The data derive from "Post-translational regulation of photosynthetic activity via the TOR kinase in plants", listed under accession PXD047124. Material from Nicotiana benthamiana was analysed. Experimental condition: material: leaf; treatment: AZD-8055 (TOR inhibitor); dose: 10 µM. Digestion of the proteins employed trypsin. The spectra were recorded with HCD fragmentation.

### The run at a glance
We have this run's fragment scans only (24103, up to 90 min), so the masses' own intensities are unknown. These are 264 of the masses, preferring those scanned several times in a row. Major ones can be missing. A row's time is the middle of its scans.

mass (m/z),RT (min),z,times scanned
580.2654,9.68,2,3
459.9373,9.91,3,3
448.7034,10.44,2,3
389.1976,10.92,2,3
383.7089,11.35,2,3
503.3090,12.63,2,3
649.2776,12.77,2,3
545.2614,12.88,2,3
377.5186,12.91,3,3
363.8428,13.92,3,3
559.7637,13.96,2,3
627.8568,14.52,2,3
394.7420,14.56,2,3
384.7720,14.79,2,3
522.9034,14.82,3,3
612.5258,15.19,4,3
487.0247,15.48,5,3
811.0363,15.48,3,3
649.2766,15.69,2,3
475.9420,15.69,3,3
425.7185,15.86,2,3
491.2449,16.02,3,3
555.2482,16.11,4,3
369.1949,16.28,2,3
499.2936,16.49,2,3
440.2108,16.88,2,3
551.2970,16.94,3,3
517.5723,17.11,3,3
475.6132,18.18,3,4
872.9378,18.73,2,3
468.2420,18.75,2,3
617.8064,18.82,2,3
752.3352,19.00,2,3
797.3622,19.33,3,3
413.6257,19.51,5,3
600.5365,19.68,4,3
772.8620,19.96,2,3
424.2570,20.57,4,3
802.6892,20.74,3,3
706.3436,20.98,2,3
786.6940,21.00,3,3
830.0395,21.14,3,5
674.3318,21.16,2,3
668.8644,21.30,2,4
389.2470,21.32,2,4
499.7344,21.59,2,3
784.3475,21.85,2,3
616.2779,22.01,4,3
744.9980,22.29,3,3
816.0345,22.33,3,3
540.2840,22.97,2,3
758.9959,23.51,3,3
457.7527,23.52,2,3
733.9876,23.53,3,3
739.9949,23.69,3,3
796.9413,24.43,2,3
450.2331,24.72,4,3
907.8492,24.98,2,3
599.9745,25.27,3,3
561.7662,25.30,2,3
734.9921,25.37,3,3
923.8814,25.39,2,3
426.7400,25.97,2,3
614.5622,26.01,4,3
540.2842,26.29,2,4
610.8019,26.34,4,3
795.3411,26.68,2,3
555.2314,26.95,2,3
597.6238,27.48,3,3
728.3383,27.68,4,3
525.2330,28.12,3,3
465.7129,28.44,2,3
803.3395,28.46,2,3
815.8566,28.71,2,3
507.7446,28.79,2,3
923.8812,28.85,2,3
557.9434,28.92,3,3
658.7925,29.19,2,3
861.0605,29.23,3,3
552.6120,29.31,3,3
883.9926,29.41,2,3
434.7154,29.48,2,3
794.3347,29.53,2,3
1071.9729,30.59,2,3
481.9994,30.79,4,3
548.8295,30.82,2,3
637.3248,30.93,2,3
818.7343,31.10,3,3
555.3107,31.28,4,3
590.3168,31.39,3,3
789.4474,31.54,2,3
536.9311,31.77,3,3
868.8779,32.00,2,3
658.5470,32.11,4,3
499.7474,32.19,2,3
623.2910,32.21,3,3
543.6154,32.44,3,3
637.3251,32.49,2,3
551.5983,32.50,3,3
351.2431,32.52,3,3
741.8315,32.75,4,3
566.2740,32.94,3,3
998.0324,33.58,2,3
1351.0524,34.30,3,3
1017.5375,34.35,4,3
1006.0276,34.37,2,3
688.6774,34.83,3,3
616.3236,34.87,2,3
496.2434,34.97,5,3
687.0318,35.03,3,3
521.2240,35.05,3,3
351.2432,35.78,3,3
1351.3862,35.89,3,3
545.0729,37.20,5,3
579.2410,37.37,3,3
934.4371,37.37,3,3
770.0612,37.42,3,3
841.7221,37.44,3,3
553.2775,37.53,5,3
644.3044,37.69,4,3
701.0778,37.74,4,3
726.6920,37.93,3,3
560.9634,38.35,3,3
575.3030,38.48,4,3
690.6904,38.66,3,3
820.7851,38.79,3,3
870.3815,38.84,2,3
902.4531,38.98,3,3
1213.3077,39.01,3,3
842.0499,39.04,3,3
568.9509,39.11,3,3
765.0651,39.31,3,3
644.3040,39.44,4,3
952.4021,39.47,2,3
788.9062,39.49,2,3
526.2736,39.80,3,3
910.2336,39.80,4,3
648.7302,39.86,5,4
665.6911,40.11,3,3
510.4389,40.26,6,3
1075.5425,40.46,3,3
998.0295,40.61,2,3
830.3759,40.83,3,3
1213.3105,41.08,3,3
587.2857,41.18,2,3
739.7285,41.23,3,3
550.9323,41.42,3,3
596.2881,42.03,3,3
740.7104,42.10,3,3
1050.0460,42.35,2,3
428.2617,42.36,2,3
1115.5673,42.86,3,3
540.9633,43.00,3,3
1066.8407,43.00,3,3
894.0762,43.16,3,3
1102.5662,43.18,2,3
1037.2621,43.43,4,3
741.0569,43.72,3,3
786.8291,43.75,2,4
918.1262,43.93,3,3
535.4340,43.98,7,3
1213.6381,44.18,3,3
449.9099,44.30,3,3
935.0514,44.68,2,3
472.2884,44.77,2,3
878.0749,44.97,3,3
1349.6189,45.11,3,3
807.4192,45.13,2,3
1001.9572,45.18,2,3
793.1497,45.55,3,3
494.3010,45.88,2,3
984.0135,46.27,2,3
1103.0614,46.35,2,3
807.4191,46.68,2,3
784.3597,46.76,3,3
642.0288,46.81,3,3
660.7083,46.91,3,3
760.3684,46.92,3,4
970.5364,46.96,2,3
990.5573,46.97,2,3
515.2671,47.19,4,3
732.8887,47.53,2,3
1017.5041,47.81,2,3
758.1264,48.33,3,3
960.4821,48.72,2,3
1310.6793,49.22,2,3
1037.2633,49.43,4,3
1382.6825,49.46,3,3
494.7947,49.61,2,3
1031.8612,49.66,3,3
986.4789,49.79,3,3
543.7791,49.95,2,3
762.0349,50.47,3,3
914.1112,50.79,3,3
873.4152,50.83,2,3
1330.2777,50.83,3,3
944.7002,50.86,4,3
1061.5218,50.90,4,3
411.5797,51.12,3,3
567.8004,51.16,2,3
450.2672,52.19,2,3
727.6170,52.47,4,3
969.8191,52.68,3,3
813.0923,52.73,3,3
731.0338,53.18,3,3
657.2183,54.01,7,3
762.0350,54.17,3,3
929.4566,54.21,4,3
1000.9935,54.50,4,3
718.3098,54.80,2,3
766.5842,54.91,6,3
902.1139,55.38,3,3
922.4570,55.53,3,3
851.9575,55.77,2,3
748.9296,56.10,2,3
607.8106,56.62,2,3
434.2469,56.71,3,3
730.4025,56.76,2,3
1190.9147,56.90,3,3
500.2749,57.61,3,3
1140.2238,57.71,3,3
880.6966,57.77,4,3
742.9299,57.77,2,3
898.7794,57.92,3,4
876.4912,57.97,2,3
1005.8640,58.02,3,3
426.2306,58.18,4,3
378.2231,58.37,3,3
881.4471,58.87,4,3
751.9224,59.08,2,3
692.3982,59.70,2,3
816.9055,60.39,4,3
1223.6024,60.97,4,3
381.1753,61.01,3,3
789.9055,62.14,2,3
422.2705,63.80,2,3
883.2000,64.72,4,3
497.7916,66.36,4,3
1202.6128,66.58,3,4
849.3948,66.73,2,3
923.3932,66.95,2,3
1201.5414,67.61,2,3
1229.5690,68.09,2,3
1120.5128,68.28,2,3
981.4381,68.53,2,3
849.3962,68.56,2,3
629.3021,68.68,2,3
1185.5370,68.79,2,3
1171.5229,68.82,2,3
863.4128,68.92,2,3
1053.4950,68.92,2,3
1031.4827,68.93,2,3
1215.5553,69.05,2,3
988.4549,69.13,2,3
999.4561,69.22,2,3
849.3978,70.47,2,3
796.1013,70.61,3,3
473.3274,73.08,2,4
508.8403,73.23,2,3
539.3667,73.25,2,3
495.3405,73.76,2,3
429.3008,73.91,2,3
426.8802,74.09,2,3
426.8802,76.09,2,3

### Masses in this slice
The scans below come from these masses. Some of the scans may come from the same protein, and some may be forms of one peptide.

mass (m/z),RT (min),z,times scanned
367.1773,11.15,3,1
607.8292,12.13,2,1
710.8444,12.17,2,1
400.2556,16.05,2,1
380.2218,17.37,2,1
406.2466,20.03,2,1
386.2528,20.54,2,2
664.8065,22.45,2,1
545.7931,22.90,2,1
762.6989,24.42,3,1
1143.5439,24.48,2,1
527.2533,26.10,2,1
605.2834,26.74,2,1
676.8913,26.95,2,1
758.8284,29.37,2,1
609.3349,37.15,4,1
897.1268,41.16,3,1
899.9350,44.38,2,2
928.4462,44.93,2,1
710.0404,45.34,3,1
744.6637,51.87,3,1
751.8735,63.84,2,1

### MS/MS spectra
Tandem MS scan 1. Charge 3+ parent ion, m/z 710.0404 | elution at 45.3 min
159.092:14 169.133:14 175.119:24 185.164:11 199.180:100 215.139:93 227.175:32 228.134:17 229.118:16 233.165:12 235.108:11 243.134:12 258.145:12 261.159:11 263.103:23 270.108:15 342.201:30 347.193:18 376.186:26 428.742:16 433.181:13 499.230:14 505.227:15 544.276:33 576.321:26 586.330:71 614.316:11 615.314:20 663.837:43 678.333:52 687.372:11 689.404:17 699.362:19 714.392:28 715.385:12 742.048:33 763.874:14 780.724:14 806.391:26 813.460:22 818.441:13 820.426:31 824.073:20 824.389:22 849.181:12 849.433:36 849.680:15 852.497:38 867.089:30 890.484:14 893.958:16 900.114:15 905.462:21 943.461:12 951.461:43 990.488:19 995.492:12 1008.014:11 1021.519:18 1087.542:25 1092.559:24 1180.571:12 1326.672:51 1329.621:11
Interpreted peaks:
a2: 199.180
b2: 227.175
y2-18: 258.145
b3: 342.201
y3: 347.193
internal-LDF: 376.186
internal-DFLE: 505.227
y11(2+): 615.314
y12(2+): 663.837
y13(2+): 699.362
y14(2+): 763.874
y15(2+): 820.426
y8: 890.484
y16(2+): 893.958
y17(2+): 951.461
y18(2+): 1008.014
y9: 1021.519
y10: 1092.559
y12: 1326.672
Hits:
1. LLDFLEAPHAMTSELLAEK: near certain, 99%

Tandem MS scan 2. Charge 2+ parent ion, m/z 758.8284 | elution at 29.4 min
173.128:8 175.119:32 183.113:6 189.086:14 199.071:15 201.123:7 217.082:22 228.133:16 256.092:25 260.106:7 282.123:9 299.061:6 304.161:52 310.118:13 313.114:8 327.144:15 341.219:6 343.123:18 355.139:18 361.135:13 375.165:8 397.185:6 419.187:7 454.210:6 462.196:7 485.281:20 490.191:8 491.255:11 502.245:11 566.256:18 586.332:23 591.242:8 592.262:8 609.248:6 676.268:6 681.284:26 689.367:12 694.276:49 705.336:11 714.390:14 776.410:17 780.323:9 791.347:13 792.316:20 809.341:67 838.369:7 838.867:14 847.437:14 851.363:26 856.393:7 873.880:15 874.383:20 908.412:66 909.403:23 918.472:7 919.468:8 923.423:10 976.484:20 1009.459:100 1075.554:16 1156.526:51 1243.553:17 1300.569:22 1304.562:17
Interpreted peaks:
internal-TV-28: 173.128
y1: 175.119
internal-TV-18: 183.113
a2: 189.086
b2-18: 199.071
internal-TV: 201.123
b2: 217.082
internal-VQ: 228.133
b3-18: 256.092
y2: 304.161
b4-18: 343.123
b4: 361.135
y3: 419.187
b5-18: 490.191
y4: 566.256
b6-18: 591.242
b6: 609.248
y5: 681.284
y6-17: 792.316
y6: 809.341
y7: 908.412
y8: 1009.459
y9: 1156.526
y10: 1243.553
y11: 1300.569
Hits:
1. DTGSFTVQDFDER: near certain, 99%

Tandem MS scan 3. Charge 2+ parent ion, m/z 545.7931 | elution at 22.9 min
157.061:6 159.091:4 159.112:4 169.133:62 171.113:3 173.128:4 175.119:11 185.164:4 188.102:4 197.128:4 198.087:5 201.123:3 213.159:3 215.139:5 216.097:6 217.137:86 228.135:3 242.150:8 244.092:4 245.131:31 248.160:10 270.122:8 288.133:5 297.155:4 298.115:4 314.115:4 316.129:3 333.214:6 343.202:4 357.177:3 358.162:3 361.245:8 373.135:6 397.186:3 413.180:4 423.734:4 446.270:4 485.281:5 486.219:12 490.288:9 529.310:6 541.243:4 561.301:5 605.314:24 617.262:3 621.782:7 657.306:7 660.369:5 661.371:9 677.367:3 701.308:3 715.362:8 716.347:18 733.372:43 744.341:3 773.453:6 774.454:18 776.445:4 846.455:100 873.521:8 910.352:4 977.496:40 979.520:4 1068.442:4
Interpreted peaks:
internal-LT-18: 197.128
internal-LT: 215.139
internal-QD-28: 216.097
a2: 217.137
internal-IQ: 242.150
internal-QD: 244.092
b2: 245.131
y2: 248.160
internal-IQD: 357.177
internal-DEL: 358.162
y3: 361.245
internal-QDE: 373.135
y7(2+): 423.734
internal-IQDE: 486.219
y4: 490.288
y5: 605.314
y6-18: 715.362
y6-17: 716.347
y6: 733.372
y7: 846.455
y8: 977.496
Hits:
1. IMIQDELTK: near certain, 99%

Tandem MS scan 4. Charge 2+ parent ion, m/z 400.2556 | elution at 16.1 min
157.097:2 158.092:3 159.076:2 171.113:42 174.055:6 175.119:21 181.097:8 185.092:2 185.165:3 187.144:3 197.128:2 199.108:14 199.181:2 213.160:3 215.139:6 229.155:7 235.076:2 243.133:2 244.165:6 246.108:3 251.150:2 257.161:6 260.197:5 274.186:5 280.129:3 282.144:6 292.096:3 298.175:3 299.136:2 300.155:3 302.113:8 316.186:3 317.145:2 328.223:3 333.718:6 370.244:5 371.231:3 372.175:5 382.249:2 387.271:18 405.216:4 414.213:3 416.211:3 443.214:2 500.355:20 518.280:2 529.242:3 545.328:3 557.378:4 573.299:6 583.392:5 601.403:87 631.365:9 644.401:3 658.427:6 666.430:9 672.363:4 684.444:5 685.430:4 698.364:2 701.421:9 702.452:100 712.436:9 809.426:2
Interpreted peaks:
y1-17: 158.092
a2: 171.113
y1: 175.119
b2-18: 181.097
internal-LV-28: 185.165
internal-TL-28: 187.144
internal-TL-18: 197.128
b2: 199.108
internal-LV: 213.160
internal-TL: 215.139
y2-17: 257.161
y2: 274.186
b3-18: 282.144
internal-TTL-18: 298.175
b3: 300.155
internal-TTL: 316.186
internal-TLL: 328.223
y3-17: 370.244
y3: 387.271
y4: 500.355
y5-18: 583.392
y5: 601.403
y6-18: 684.444
y6-17: 685.430
y6: 702.452
Hits:
1. PTTLLVR: near certain, 99%

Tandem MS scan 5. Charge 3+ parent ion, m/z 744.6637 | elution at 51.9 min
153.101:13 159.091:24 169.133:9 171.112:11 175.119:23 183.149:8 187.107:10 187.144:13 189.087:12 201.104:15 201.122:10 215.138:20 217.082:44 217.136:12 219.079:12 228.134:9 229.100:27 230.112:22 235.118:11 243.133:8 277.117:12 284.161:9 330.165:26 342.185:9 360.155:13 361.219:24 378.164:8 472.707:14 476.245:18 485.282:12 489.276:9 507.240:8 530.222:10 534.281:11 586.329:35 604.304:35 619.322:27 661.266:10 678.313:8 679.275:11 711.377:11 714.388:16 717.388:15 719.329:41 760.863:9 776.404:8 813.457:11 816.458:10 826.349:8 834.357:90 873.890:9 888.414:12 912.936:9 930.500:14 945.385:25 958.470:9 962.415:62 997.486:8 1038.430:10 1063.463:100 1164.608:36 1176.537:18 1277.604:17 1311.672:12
Interpreted peaks:
y1: 175.119
internal-SV: 187.107
internal-TL-28: 187.144
a2: 189.087
internal-TL: 215.138
b2: 217.082
internal-MS: 219.079
y4-17(2+): 230.112
internal-FE: 277.117
b3: 330.165
internal-DIM: 360.155
y3: 361.219
internal-FET: 378.164
y8-18(2+): 472.707
y4: 476.245
b5-18: 530.222
y5: 604.304
b6-18: 661.266
b6: 679.275
y6: 719.329
b7: 826.349
y7: 834.357
y8-17: 945.385
y8: 962.415
b9-18: 1038.430
y9: 1063.463
y10: 1176.537
y11: 1277.604
Hits:
1. TDIMSMFETLTQDDQDSVR: near certain, 99%

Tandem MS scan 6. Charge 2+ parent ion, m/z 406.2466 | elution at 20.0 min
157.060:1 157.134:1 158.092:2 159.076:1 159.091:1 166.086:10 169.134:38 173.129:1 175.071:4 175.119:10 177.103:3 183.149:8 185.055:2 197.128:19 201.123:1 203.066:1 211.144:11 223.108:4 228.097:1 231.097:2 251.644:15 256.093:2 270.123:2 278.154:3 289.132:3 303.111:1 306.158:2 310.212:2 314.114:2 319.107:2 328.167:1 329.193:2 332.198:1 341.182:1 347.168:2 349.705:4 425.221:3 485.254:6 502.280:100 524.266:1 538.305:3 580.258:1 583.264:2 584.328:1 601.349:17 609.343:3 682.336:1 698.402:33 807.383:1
Interpreted peaks:
y1-17: 158.092
internal-PV-28: 169.134
y1: 175.119
a2: 183.149
internal-PV: 197.128
b2: 211.144
y4(2+): 251.644
y2-17: 289.132
y2: 306.158
b3: 310.212
internal-PVM: 328.167
y6(2+): 349.705
y4-17: 485.254
y4: 502.280
y5-17: 584.328
y5: 601.349
y6: 698.402
Hits:
1. IPVPVMR: very likely, 95%

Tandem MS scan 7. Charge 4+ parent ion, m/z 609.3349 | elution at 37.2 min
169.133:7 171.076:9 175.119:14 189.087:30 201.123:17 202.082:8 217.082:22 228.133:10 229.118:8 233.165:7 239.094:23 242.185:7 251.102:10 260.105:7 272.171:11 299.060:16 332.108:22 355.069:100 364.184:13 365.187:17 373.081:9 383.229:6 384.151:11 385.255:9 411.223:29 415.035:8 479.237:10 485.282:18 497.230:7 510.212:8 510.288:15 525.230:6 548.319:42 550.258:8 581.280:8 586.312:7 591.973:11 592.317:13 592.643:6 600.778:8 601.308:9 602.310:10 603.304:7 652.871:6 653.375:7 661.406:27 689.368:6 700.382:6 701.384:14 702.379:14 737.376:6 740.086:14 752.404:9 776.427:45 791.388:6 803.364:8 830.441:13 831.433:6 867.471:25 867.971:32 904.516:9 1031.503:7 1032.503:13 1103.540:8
Interpreted peaks:
y1: 175.119
a2: 189.087
b2: 217.082
y2: 272.171
b3: 332.108
y3: 385.255
y4: 548.319
b16(3+): 591.973
y11(2+): 652.871
y11(2+) iso1: 653.375
y5: 661.406
b6: 701.384
y19(3+): 740.086
y6: 776.427
y15(2+): 867.471
y15(2+) iso1: 867.971
y7: 904.516
Hits:
1. SEDLKKPFGQFGPVKDIYLPR: near certain, 99%

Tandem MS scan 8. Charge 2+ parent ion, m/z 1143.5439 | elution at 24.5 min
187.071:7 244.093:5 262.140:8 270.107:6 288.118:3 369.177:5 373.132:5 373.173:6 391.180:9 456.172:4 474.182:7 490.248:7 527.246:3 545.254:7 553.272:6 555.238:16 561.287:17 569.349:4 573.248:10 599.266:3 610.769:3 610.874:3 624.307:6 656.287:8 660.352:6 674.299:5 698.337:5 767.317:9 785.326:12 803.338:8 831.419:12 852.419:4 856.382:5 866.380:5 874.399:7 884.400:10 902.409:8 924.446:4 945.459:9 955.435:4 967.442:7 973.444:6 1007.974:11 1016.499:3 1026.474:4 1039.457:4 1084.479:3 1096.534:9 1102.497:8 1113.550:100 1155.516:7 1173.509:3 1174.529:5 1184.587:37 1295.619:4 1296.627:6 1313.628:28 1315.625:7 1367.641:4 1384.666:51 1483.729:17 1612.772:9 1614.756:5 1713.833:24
Interpreted peaks:
b1: 187.071
b2: 244.093
y2: 262.140
internal-GET-18: 270.107
internal-GET: 288.118
internal-AEAP: 369.177
b3: 373.132
y3-18: 373.173
y3: 391.180
b4-18: 456.172
b4: 474.182
y4: 490.248
a5: 545.254
internal-PANGNV: 553.272
b5-18: 555.238
y5: 561.287
b5: 573.248
b6-18: 656.287
y6: 660.352
b6: 674.299
b7-18: 785.326
b7: 803.338
y8: 831.419
b8-18: 884.400
b8: 902.409
y9: 945.459
b9-18: 955.435
b9: 973.444
y10: 1016.499
b10-18: 1084.479
y11-17: 1096.534
b10: 1102.497
y11: 1113.550
b11-18: 1155.516
b11: 1173.509
y12: 1184.587
y13-18: 1295.619
y13-18 iso1: 1296.627
y13: 1313.628
y14-17: 1367.641
y14: 1384.666
y15: 1483.729
y16: 1612.772
y17: 1713.833
Hits:
1. (+57.02)-EGETVTEVAEAPANGNVAVEDK: likely, 80%
2. none of these: long shot, 20%

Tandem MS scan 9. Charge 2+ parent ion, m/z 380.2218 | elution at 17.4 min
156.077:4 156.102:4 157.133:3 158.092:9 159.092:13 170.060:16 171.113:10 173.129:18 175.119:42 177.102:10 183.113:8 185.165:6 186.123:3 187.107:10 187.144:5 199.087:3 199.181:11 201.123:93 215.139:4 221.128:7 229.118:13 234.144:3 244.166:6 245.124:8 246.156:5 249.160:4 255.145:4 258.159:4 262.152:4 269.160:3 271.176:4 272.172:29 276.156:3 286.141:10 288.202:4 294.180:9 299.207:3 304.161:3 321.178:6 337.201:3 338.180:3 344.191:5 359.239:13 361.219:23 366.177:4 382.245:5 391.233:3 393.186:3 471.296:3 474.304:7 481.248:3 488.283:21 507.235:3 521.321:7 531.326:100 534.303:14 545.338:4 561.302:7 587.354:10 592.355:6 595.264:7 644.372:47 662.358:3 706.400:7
Interpreted peaks:
y1-17: 158.092
internal-LG: 171.113
y1: 175.119
internal-VS: 187.107
a2: 201.123
b2: 229.118
y2-17: 245.124
y2: 262.152
b3: 286.141
y3-17: 344.191
y3: 361.219
y4: 474.304
y5: 531.326
Hits:
1. DLGIVSR: likely, 65%
2. none of these: long shot, 35%

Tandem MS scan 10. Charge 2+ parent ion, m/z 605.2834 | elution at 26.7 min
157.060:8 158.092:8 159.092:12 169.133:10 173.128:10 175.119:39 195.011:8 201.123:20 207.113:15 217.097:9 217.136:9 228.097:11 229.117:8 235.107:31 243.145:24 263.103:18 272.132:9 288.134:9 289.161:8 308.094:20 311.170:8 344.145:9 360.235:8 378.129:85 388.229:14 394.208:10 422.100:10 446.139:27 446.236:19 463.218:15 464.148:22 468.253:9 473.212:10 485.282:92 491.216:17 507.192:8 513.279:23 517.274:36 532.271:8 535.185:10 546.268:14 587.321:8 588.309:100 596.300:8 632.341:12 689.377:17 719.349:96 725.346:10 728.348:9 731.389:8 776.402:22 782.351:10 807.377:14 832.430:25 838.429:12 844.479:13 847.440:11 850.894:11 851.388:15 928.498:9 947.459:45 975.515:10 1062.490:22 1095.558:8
Interpreted peaks:
y1-17: 158.092
y1: 175.119
internal-DL-28: 201.123
internal-DL: 229.117
a2: 235.107
b2: 263.103
internal-DDL: 344.145
b3: 378.129
y4: 446.236
a4: 463.218
b4: 491.216
y5: 517.274
y6: 588.309
y7: 719.349
y8: 832.430
y9: 947.459
y10: 1062.490
Hits:
1. FDDLMAAAAER: near certain, 99%

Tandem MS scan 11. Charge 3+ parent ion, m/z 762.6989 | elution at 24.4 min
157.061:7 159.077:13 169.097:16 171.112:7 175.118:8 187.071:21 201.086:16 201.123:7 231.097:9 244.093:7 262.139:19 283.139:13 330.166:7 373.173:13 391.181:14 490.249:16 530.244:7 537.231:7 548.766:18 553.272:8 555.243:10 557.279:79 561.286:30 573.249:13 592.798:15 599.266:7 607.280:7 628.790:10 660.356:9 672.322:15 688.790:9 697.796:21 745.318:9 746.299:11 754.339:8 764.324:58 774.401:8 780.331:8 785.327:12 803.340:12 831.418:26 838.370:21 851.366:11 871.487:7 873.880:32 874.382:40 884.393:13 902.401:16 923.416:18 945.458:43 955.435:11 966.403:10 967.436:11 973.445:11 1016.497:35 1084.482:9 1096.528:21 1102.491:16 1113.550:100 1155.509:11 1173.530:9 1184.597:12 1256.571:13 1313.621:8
Interpreted peaks:
a1: 159.077
internal-AP: 169.097
internal-VA: 171.112
b1: 187.071
internal-AE: 201.086
internal-TV: 201.123
internal-ET: 231.097
b2: 244.093
y2: 262.139
internal-PAN: 283.139
internal-ETV: 330.166
y3-18: 373.173
y3: 391.181
y4: 490.249
y11-17(2+): 548.766
internal-PANGNV: 553.272
b5-18: 555.243
y11(2+): 557.279
y5: 561.286
b5: 573.249
y12(2+): 592.798
y6: 660.356
y7: 774.401
b7-18: 785.327
b7: 803.340
y8: 831.418
b8-18: 884.393
b8: 902.401
y9: 945.458
b9-18: 955.435
b9: 973.445
y10: 1016.497
b10-18: 1084.482
y11-17: 1096.528
b10: 1102.491
y11: 1113.550
b11-18: 1155.509
b11: 1173.530
y12: 1184.597
y13: 1313.621
Hits:
1. (+57.02)-EGETVTEVAEAPANGNVAVEDK: toss-up, 55%
2. E(+57.02)GETVTEVAEAPANGNVAVEDK: long shot, 20%
3. EGE(+57.02)TVTEVAEAPANGNVAVEDK: long shot, 10%
4. none of these: long shot, 15%
The doubt is over which residue is modified.

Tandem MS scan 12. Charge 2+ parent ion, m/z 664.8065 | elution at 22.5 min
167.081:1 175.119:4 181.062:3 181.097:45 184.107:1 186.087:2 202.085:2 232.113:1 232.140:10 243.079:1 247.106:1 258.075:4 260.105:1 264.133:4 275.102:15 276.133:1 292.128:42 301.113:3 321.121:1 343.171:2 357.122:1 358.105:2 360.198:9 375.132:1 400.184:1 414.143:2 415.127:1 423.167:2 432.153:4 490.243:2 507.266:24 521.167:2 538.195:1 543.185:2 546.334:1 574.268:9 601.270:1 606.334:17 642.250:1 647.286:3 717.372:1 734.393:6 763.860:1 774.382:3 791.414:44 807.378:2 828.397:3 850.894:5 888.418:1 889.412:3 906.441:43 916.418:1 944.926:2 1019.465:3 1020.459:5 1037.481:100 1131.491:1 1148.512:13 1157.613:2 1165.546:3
Interpreted peaks:
y1: 175.119
internal-GQ: 186.087
internal-QM-28: 232.113
y2: 232.140
internal-QM: 260.105
a2: 264.133
b2-17: 275.102
internal-FQ: 276.133
b2: 292.128
internal-DGQ: 301.113
y3-17: 343.171
y3: 360.198
internal-QMD: 375.132
internal-DGQV: 400.184
b3: 423.167
internal-QMDG: 432.153
y4-17: 490.243
y4: 507.266
b4-17: 521.167
b4: 538.195
y10-18(2+): 574.268
y5: 606.334
y6-17: 717.372
y6: 734.393
y7-17: 774.382
y7: 791.414
y8-17: 889.412
y8: 906.441
y9-18: 1019.465
y9-17: 1020.459
y9: 1037.481
y10-17: 1148.512
y10: 1165.546
Hits:
1. YQMDGQVFQGR: near certain, 99%

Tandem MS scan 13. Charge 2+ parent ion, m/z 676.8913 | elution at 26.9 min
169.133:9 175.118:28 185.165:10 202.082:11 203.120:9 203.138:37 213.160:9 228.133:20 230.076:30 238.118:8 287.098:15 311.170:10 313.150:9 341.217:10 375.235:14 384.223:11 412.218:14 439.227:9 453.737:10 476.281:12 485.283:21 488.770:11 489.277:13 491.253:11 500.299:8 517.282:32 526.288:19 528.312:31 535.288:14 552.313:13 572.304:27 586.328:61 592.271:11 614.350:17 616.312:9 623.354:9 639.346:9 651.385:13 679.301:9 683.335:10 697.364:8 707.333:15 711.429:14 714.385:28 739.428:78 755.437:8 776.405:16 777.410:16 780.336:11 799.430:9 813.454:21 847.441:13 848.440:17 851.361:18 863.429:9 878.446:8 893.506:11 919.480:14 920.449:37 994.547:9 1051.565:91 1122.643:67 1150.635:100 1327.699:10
Interpreted peaks:
a2: 203.120
y2: 203.138
internal-PGTG: 313.150
y4-18: 341.217
internal-PGTGV: 412.218
b10-18(2+): 488.770
b4: 500.299
b11-18(2+): 517.282
b11(2+): 526.288
y7: 614.350
b13-18(2+): 623.354
a7: 711.429
b7: 739.428
b9: 893.506
b10: 994.547
b11: 1051.565
a12: 1122.643
b12: 1150.635
Hits:
1. VMLRPAAPGTGVIA: near certain, 99%

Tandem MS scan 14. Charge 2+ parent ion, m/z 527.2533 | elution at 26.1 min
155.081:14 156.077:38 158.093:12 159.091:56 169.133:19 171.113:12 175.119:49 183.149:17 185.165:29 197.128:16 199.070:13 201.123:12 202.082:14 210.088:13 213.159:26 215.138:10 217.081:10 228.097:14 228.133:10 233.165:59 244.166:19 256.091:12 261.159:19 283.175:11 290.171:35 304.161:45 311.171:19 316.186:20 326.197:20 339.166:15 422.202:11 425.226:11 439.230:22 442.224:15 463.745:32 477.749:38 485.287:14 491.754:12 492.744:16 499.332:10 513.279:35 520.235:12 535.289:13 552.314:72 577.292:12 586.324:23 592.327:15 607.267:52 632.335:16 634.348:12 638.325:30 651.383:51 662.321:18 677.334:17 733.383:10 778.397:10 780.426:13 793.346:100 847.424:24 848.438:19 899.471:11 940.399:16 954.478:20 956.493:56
Interpreted peaks:
y1-17: 158.093
immonium W: 159.091
y1: 175.119
a2: 233.165
b2: 261.159
y2: 304.161
y4: 520.235
y5: 607.267
y6: 793.346
Hits:
1. LFWSTDER: very likely, 95%

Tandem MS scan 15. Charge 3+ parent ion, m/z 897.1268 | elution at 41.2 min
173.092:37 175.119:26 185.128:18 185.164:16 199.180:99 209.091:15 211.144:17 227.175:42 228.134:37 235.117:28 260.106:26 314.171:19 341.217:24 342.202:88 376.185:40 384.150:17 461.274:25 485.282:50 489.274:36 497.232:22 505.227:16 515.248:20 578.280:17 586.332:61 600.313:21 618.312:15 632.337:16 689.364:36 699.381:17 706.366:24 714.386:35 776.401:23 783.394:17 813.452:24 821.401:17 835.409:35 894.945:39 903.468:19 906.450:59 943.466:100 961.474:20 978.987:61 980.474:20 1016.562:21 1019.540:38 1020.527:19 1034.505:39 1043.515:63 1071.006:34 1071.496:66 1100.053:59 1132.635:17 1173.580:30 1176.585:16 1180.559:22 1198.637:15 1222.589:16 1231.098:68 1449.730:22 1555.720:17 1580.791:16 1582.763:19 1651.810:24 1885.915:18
Interpreted peaks:
internal-LA: 185.128
a2: 199.180
b2: 227.175
internal-PH: 235.117
internal-LEA: 314.171
b3: 342.202
internal-LDF: 376.185
a4: 461.274
b4: 489.274
internal-DFLE: 505.227
internal-EKEQ: 515.248
y5: 578.280
y6: 706.366
y7: 835.409
y16(2+): 894.945
y8: 906.450
y17(2+): 943.466
y18(2+): 978.987
y9: 1019.540
y19-18(2+): 1034.505
y19(2+): 1043.515
y20(2+): 1100.053
y10: 1132.635
y21(2+): 1173.580
y22-17(2+): 1222.589
y22(2+): 1231.098
y13: 1449.730
b14: 1555.720
y14: 1580.791
y15: 1651.810
y17: 1885.915
Hits:
1. LLDFLEAPHAMTSELLAEKEQSSK isolated at M+2: near certain, 99%

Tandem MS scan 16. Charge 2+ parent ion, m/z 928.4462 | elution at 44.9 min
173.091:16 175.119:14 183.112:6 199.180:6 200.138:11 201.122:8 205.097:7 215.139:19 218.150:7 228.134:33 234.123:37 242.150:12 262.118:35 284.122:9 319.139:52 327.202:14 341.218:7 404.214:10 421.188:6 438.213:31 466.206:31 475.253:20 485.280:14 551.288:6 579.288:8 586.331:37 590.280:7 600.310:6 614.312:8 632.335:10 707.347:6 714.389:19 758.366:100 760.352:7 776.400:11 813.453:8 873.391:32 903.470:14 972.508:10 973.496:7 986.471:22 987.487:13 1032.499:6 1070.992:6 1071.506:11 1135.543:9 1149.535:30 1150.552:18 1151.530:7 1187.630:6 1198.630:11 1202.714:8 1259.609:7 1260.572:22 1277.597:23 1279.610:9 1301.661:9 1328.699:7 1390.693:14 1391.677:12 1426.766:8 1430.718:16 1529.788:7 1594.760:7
Interpreted peaks:
y2-18: 200.138
y2-17: 201.122
internal-FG: 205.097
y2: 218.150
a2: 234.123
internal-IQ: 242.150
b2: 262.118
internal-DPA: 284.122
b3: 319.139
y4: 404.214
a4: 438.213
b4: 466.206
y5: 475.253
b5: 579.288
y6: 590.280
b6: 707.347
y8: 758.366
y9: 873.391
y10: 986.471
y11: 1149.535
y12-18: 1259.609
y12-17: 1260.572
y12: 1277.597
y13: 1390.693
y15: 1594.760
Hits:
1. (+57.02)-GFGFIQYLDPADAGEAK: likely, 75%
2. none of these: long shot, 25%

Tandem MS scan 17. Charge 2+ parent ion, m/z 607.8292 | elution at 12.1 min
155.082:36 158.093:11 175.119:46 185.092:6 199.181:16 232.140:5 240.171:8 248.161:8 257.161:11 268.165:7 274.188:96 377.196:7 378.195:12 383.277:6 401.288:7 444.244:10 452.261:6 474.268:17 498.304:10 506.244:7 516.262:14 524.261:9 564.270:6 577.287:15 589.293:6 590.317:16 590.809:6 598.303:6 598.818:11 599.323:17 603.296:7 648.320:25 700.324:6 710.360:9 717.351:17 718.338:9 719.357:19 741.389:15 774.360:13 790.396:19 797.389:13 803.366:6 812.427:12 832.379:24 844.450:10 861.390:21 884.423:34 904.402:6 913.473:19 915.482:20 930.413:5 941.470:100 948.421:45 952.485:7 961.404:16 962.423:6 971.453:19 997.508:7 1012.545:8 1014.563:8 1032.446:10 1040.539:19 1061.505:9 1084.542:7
Interpreted peaks:
y1-17: 158.093
y1: 175.119
a2: 199.181
y2-17: 257.161
y2: 274.188
b3: 383.277
y4: 474.268
b4: 498.304
prec-18(2+): 598.818
y6-17: 700.324
y6: 717.351
b6: 741.389
b7: 812.427
y7: 832.379
a8: 913.473
b8: 941.470
y8-17: 971.453
a9: 1012.545
b9: 1040.539
y9-17: 1084.542
Hits:
1. LLRDNEAEVR: near certain, 99%

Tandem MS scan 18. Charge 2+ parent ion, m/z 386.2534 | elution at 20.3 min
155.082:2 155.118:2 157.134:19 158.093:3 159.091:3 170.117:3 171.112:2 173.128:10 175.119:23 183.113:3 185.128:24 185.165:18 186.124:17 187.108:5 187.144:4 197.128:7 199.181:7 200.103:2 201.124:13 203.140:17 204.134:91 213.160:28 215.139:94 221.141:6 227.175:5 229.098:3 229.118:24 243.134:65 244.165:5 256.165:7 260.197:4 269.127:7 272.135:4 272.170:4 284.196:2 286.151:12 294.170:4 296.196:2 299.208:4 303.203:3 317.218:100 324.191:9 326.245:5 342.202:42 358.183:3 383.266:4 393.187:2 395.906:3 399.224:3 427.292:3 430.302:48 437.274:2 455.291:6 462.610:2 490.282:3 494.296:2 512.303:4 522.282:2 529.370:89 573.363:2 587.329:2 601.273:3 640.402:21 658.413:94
Interpreted peaks:
internal-LG: 171.112
internal-VL-28: 185.165
y2-18: 186.124
y2-17: 187.108
internal-LL-28: 199.181
internal-EV-28: 201.124
y2: 204.134
internal-VL: 213.160
a2: 215.139
internal-LL: 227.175
internal-EV: 229.118
b2: 243.134
internal-LLG: 284.196
y3-18: 299.208
y3: 317.218
b3-18: 324.191
internal-VLL: 326.245
b3: 342.202
internal-VLLG: 383.266
a4: 427.292
y4: 430.302
b4-18: 437.274
b4: 455.291
y5: 529.370
y6-18: 640.402
y6: 658.413
Hits:
1. IEVLLGK: very likely, 85%
2. none of these: long shot, 15%

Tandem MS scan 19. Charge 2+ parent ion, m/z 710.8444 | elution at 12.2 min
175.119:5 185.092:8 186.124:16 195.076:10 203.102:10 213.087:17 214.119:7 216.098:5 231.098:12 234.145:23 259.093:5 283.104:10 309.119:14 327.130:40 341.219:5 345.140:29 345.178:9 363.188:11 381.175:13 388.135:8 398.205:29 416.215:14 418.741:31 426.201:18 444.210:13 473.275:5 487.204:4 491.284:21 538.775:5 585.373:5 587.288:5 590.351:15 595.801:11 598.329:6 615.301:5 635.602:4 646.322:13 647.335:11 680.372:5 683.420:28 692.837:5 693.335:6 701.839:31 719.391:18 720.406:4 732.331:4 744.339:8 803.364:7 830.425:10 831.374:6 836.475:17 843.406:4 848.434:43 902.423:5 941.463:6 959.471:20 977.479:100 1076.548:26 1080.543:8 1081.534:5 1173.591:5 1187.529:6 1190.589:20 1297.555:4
Interpreted peaks:
internal-NV-28: 186.124
a2: 203.102
b2-18: 213.087
internal-NV: 214.119
internal-TN: 216.098
b2: 231.098
y2: 234.145
internal-EE: 259.093
b3-18: 327.130
b3: 345.140
y3-18: 345.178
y3: 363.188
internal-EEE: 388.135
a4: 416.215
b4-18: 426.201
b4: 444.210
y4-18: 473.275
internal-VEEE: 487.204
y4: 491.284
y9(2+): 538.775
y10-17(2+): 587.288
y5: 590.351
y10(2+): 595.801
y11(2+): 646.322
prec-18(2+): 701.839
y6: 719.391
y7-18: 830.425
y7: 848.434
y8-18: 959.471
y8: 977.479
y9: 1076.548
y10: 1190.589
Hits:
1. ETNVEEEVKESK: near certain, 99%

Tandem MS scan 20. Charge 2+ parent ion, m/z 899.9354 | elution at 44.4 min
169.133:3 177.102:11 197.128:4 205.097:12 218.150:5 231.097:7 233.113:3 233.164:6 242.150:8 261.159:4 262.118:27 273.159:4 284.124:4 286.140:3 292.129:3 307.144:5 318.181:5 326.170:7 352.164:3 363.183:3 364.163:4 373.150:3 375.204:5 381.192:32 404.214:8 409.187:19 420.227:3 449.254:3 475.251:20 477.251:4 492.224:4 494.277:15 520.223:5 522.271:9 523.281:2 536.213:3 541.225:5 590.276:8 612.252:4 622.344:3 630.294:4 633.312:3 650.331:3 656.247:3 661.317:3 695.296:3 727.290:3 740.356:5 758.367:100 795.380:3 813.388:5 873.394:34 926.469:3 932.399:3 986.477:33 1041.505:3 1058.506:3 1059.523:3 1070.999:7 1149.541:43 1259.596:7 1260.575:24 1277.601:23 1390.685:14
Interpreted peaks:
a2: 177.102
b2: 205.097
y2: 218.150
internal-FI-28: 233.164
internal-IQ: 242.150
internal-FI: 261.159
b3: 262.118
internal-DPA: 284.124
internal-QY: 292.129
internal-GFI: 318.181
internal-LDP: 326.170
internal-FGF: 352.164
a4: 381.192
y4: 404.214
b4: 409.187
y5: 475.251
a5: 494.277
b5: 522.271
internal-PADAGE: 541.225
y6: 590.276
y12-18(2+): 630.294
b6: 650.331
y7: 661.317
y8-18: 740.356
y8: 758.367
b7-18: 795.380
b7: 813.388
y9: 873.394
b8: 926.469
y10: 986.477
b9: 1041.505
y11: 1149.541
y12-18: 1259.596
y12-17: 1260.575
y12: 1277.601
y13: 1390.685
Hits:
1. GFGFIQYLDPADAGEAK: near certain, 99%

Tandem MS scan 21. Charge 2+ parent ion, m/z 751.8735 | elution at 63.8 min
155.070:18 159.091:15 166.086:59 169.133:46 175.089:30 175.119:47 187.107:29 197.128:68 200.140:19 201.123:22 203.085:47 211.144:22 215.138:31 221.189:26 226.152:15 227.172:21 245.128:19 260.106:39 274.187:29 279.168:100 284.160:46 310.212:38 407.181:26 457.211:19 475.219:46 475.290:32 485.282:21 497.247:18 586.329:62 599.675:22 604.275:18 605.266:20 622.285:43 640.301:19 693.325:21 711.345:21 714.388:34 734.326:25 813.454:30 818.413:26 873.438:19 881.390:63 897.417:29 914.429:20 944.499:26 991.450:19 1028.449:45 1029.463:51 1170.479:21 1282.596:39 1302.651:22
Interpreted peaks:
y1: 166.086
a2: 175.089
b2: 203.085
b3: 260.106
y2: 279.168
internal-PVL: 310.212
b4: 407.181
internal-FPTE: 475.219
y4: 475.290
b6: 605.266
internal-PTEFF: 622.285
b7: 734.326
b8: 881.390
b9: 1028.449
Hits:
1. AMGFPTEFFPVLF: near certain, 99%

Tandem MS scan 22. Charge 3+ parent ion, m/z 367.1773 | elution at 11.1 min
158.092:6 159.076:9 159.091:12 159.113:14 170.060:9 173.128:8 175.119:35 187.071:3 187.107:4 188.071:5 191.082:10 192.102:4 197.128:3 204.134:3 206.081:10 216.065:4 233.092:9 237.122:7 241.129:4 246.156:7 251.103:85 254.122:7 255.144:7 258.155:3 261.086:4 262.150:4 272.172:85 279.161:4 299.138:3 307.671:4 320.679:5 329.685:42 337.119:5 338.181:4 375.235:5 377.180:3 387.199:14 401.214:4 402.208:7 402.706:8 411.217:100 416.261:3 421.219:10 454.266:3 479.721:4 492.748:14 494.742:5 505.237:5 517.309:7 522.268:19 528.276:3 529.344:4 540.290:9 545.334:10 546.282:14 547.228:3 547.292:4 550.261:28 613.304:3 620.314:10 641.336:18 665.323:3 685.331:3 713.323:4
Interpreted peaks:
y1-17: 158.092
y1: 175.119
a2: 251.103
y2-17: 255.144
internal-TR: 258.155
b2-18: 261.086
y2: 272.172
y4(2+): 279.161
y5-18(2+): 320.679
y5(2+): 329.685
internal-TRE: 387.199
y3: 401.214
y6-18(2+): 402.208
y6-17(2+): 402.706
y6(2+): 411.217
internal-YTR: 421.219
y7(2+): 492.748
y4-17: 540.290
prec(2+): 550.261
y5-17: 641.336
Hits:
1. DYYTREPR: near certain, 99%

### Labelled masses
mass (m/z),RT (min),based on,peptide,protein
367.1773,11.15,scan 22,DYYTREPR,Serine/arginine-rich SC35-like splicing factor SCL30A (A0A1U7XKE7)
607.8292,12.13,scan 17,LLRDNEAEVR,Uncharacterized protein LOC107759848 isoform X1 (A0AC58TR07)
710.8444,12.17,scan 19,ETNVEEEVKESK,a variant or close relative of DNA ligase 1-like (A0A1U7W3E8)
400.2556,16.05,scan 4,PTTLLVR,Serine/arginine-rich SC35-like splicing factor SCL30A (A0A1U7XKE7)
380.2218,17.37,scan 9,DLGIVSR (uncertain),"Uncharacterized protein LOC107760560 (A0A1S3X344), if the peptide is right"
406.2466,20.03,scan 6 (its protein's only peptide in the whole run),IPVPVMR,Pre-mRNA-splicing factor 38 (A0A1S4BD72) (rests on one peptide)
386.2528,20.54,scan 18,IEVLLGK,Uncharacterized protein At2g34160-like isoform X1 (A0A1U7WN78)
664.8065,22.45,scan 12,YQMDGQVFQGR,Serine/arginine-rich SC35-like splicing factor SCL30A (A0A1U7XKE7)
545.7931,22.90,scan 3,IMIQDELTK,DNA ligase 1-like (A0A1U7W3E8)
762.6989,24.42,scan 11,(+57.02)-EGETVTEVAEAPANGNVAVEDK (uncertain),"a variant or close relative of DNA ligase 1-like (A0A1U7W3E8), if the peptide is right"
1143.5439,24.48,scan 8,(+57.02)-EGETVTEVAEAPANGNVAVEDK (uncertain),"a variant or close relative of DNA ligase 1-like (A0A1U7W3E8), if the peptide is right"
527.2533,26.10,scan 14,LFWSTDER,phenylalanine--tRNA ligase (A0A1S4CDK2)
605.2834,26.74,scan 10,FDDLMAAAAER,Uncharacterized protein At2g34160-like isoform X1 (A0A1U7WN78)
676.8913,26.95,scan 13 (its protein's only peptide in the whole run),VMLRPAAPGTGVIA,Small ribosomal subunit protein uS5c (A0A1U7XA87) (rests on one peptide)
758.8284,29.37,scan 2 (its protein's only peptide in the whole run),DTGSFTVQDFDER,Zinc finger matrin-type protein 2-like (A0A1U7Y5X2) (rests on one peptide)
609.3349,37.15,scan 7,SEDLKKPFGQFGPVKDIYLPR,Serine/arginine-rich SC35-like splicing factor SCL30A (A0A1U7XKE7)
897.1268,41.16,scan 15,LLDFLEAPHAMTSELLAEKEQSSK isolated at M+2,DNA ligase 1-like (A0A1U7W3E8)
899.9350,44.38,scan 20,GFGFIQYLDPADAGEAK,Serine/arginine-rich SC35-like splicing factor SCL30A (A0A1U7XKE7)
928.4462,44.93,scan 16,(+57.02)-GFGFIQYLDPADAGEAK (uncertain),"Serine/arginine-rich SC35-like splicing factor SCL30A (A0A1U7XKE7), if the peptide is right"
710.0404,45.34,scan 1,LLDFLEAPHAMTSELLAEK,DNA ligase 1-like (A0A1U7W3E8)
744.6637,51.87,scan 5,TDIMSMFETLTQDDQDSVR,Uncharacterized protein LOC107759848 isoform X1 (A0AC58TR07)
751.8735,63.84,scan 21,AMGFPTEFFPVLF,"Citrate synthase, glyoxysomal (A0AC58TKB5)"

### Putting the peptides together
- Scans 1, 3, 15 and 19: 4 peptides of DNA ligase 1-like (LOC104223389, A0A1U7W3E8, Nicotiana sylvestris) or of its close relatives. Scans 8 and 11 may belong here too.
- Scans 4, 7, 12, 20 and 22: 5 peptides of Serine/arginine-rich SC35-like splicing factor SCL30A (LOC104238643, A0A1U7XKE7, Nicotiana sylvestris). These scans cover residues 35-41 and 49-105 of its 279 residues. Scan 16 may belong here too.
- Scans 5 and 17: 2 peptides of Uncharacterized protein LOC107759848 isoform X1 (LOC107759848, A0AC58TR07, Nicotiana tabacum). These scans cover residues 264-282 and 351-360 of its 644 residues.
- Scans 10 and 18: 2 peptides of Uncharacterized protein At2g34160-like isoform X1 (LOC104228048, A0A1U7WN78, Nicotiana sylvestris). These scans cover residues 102-108 and 112-122 of its 131 residues.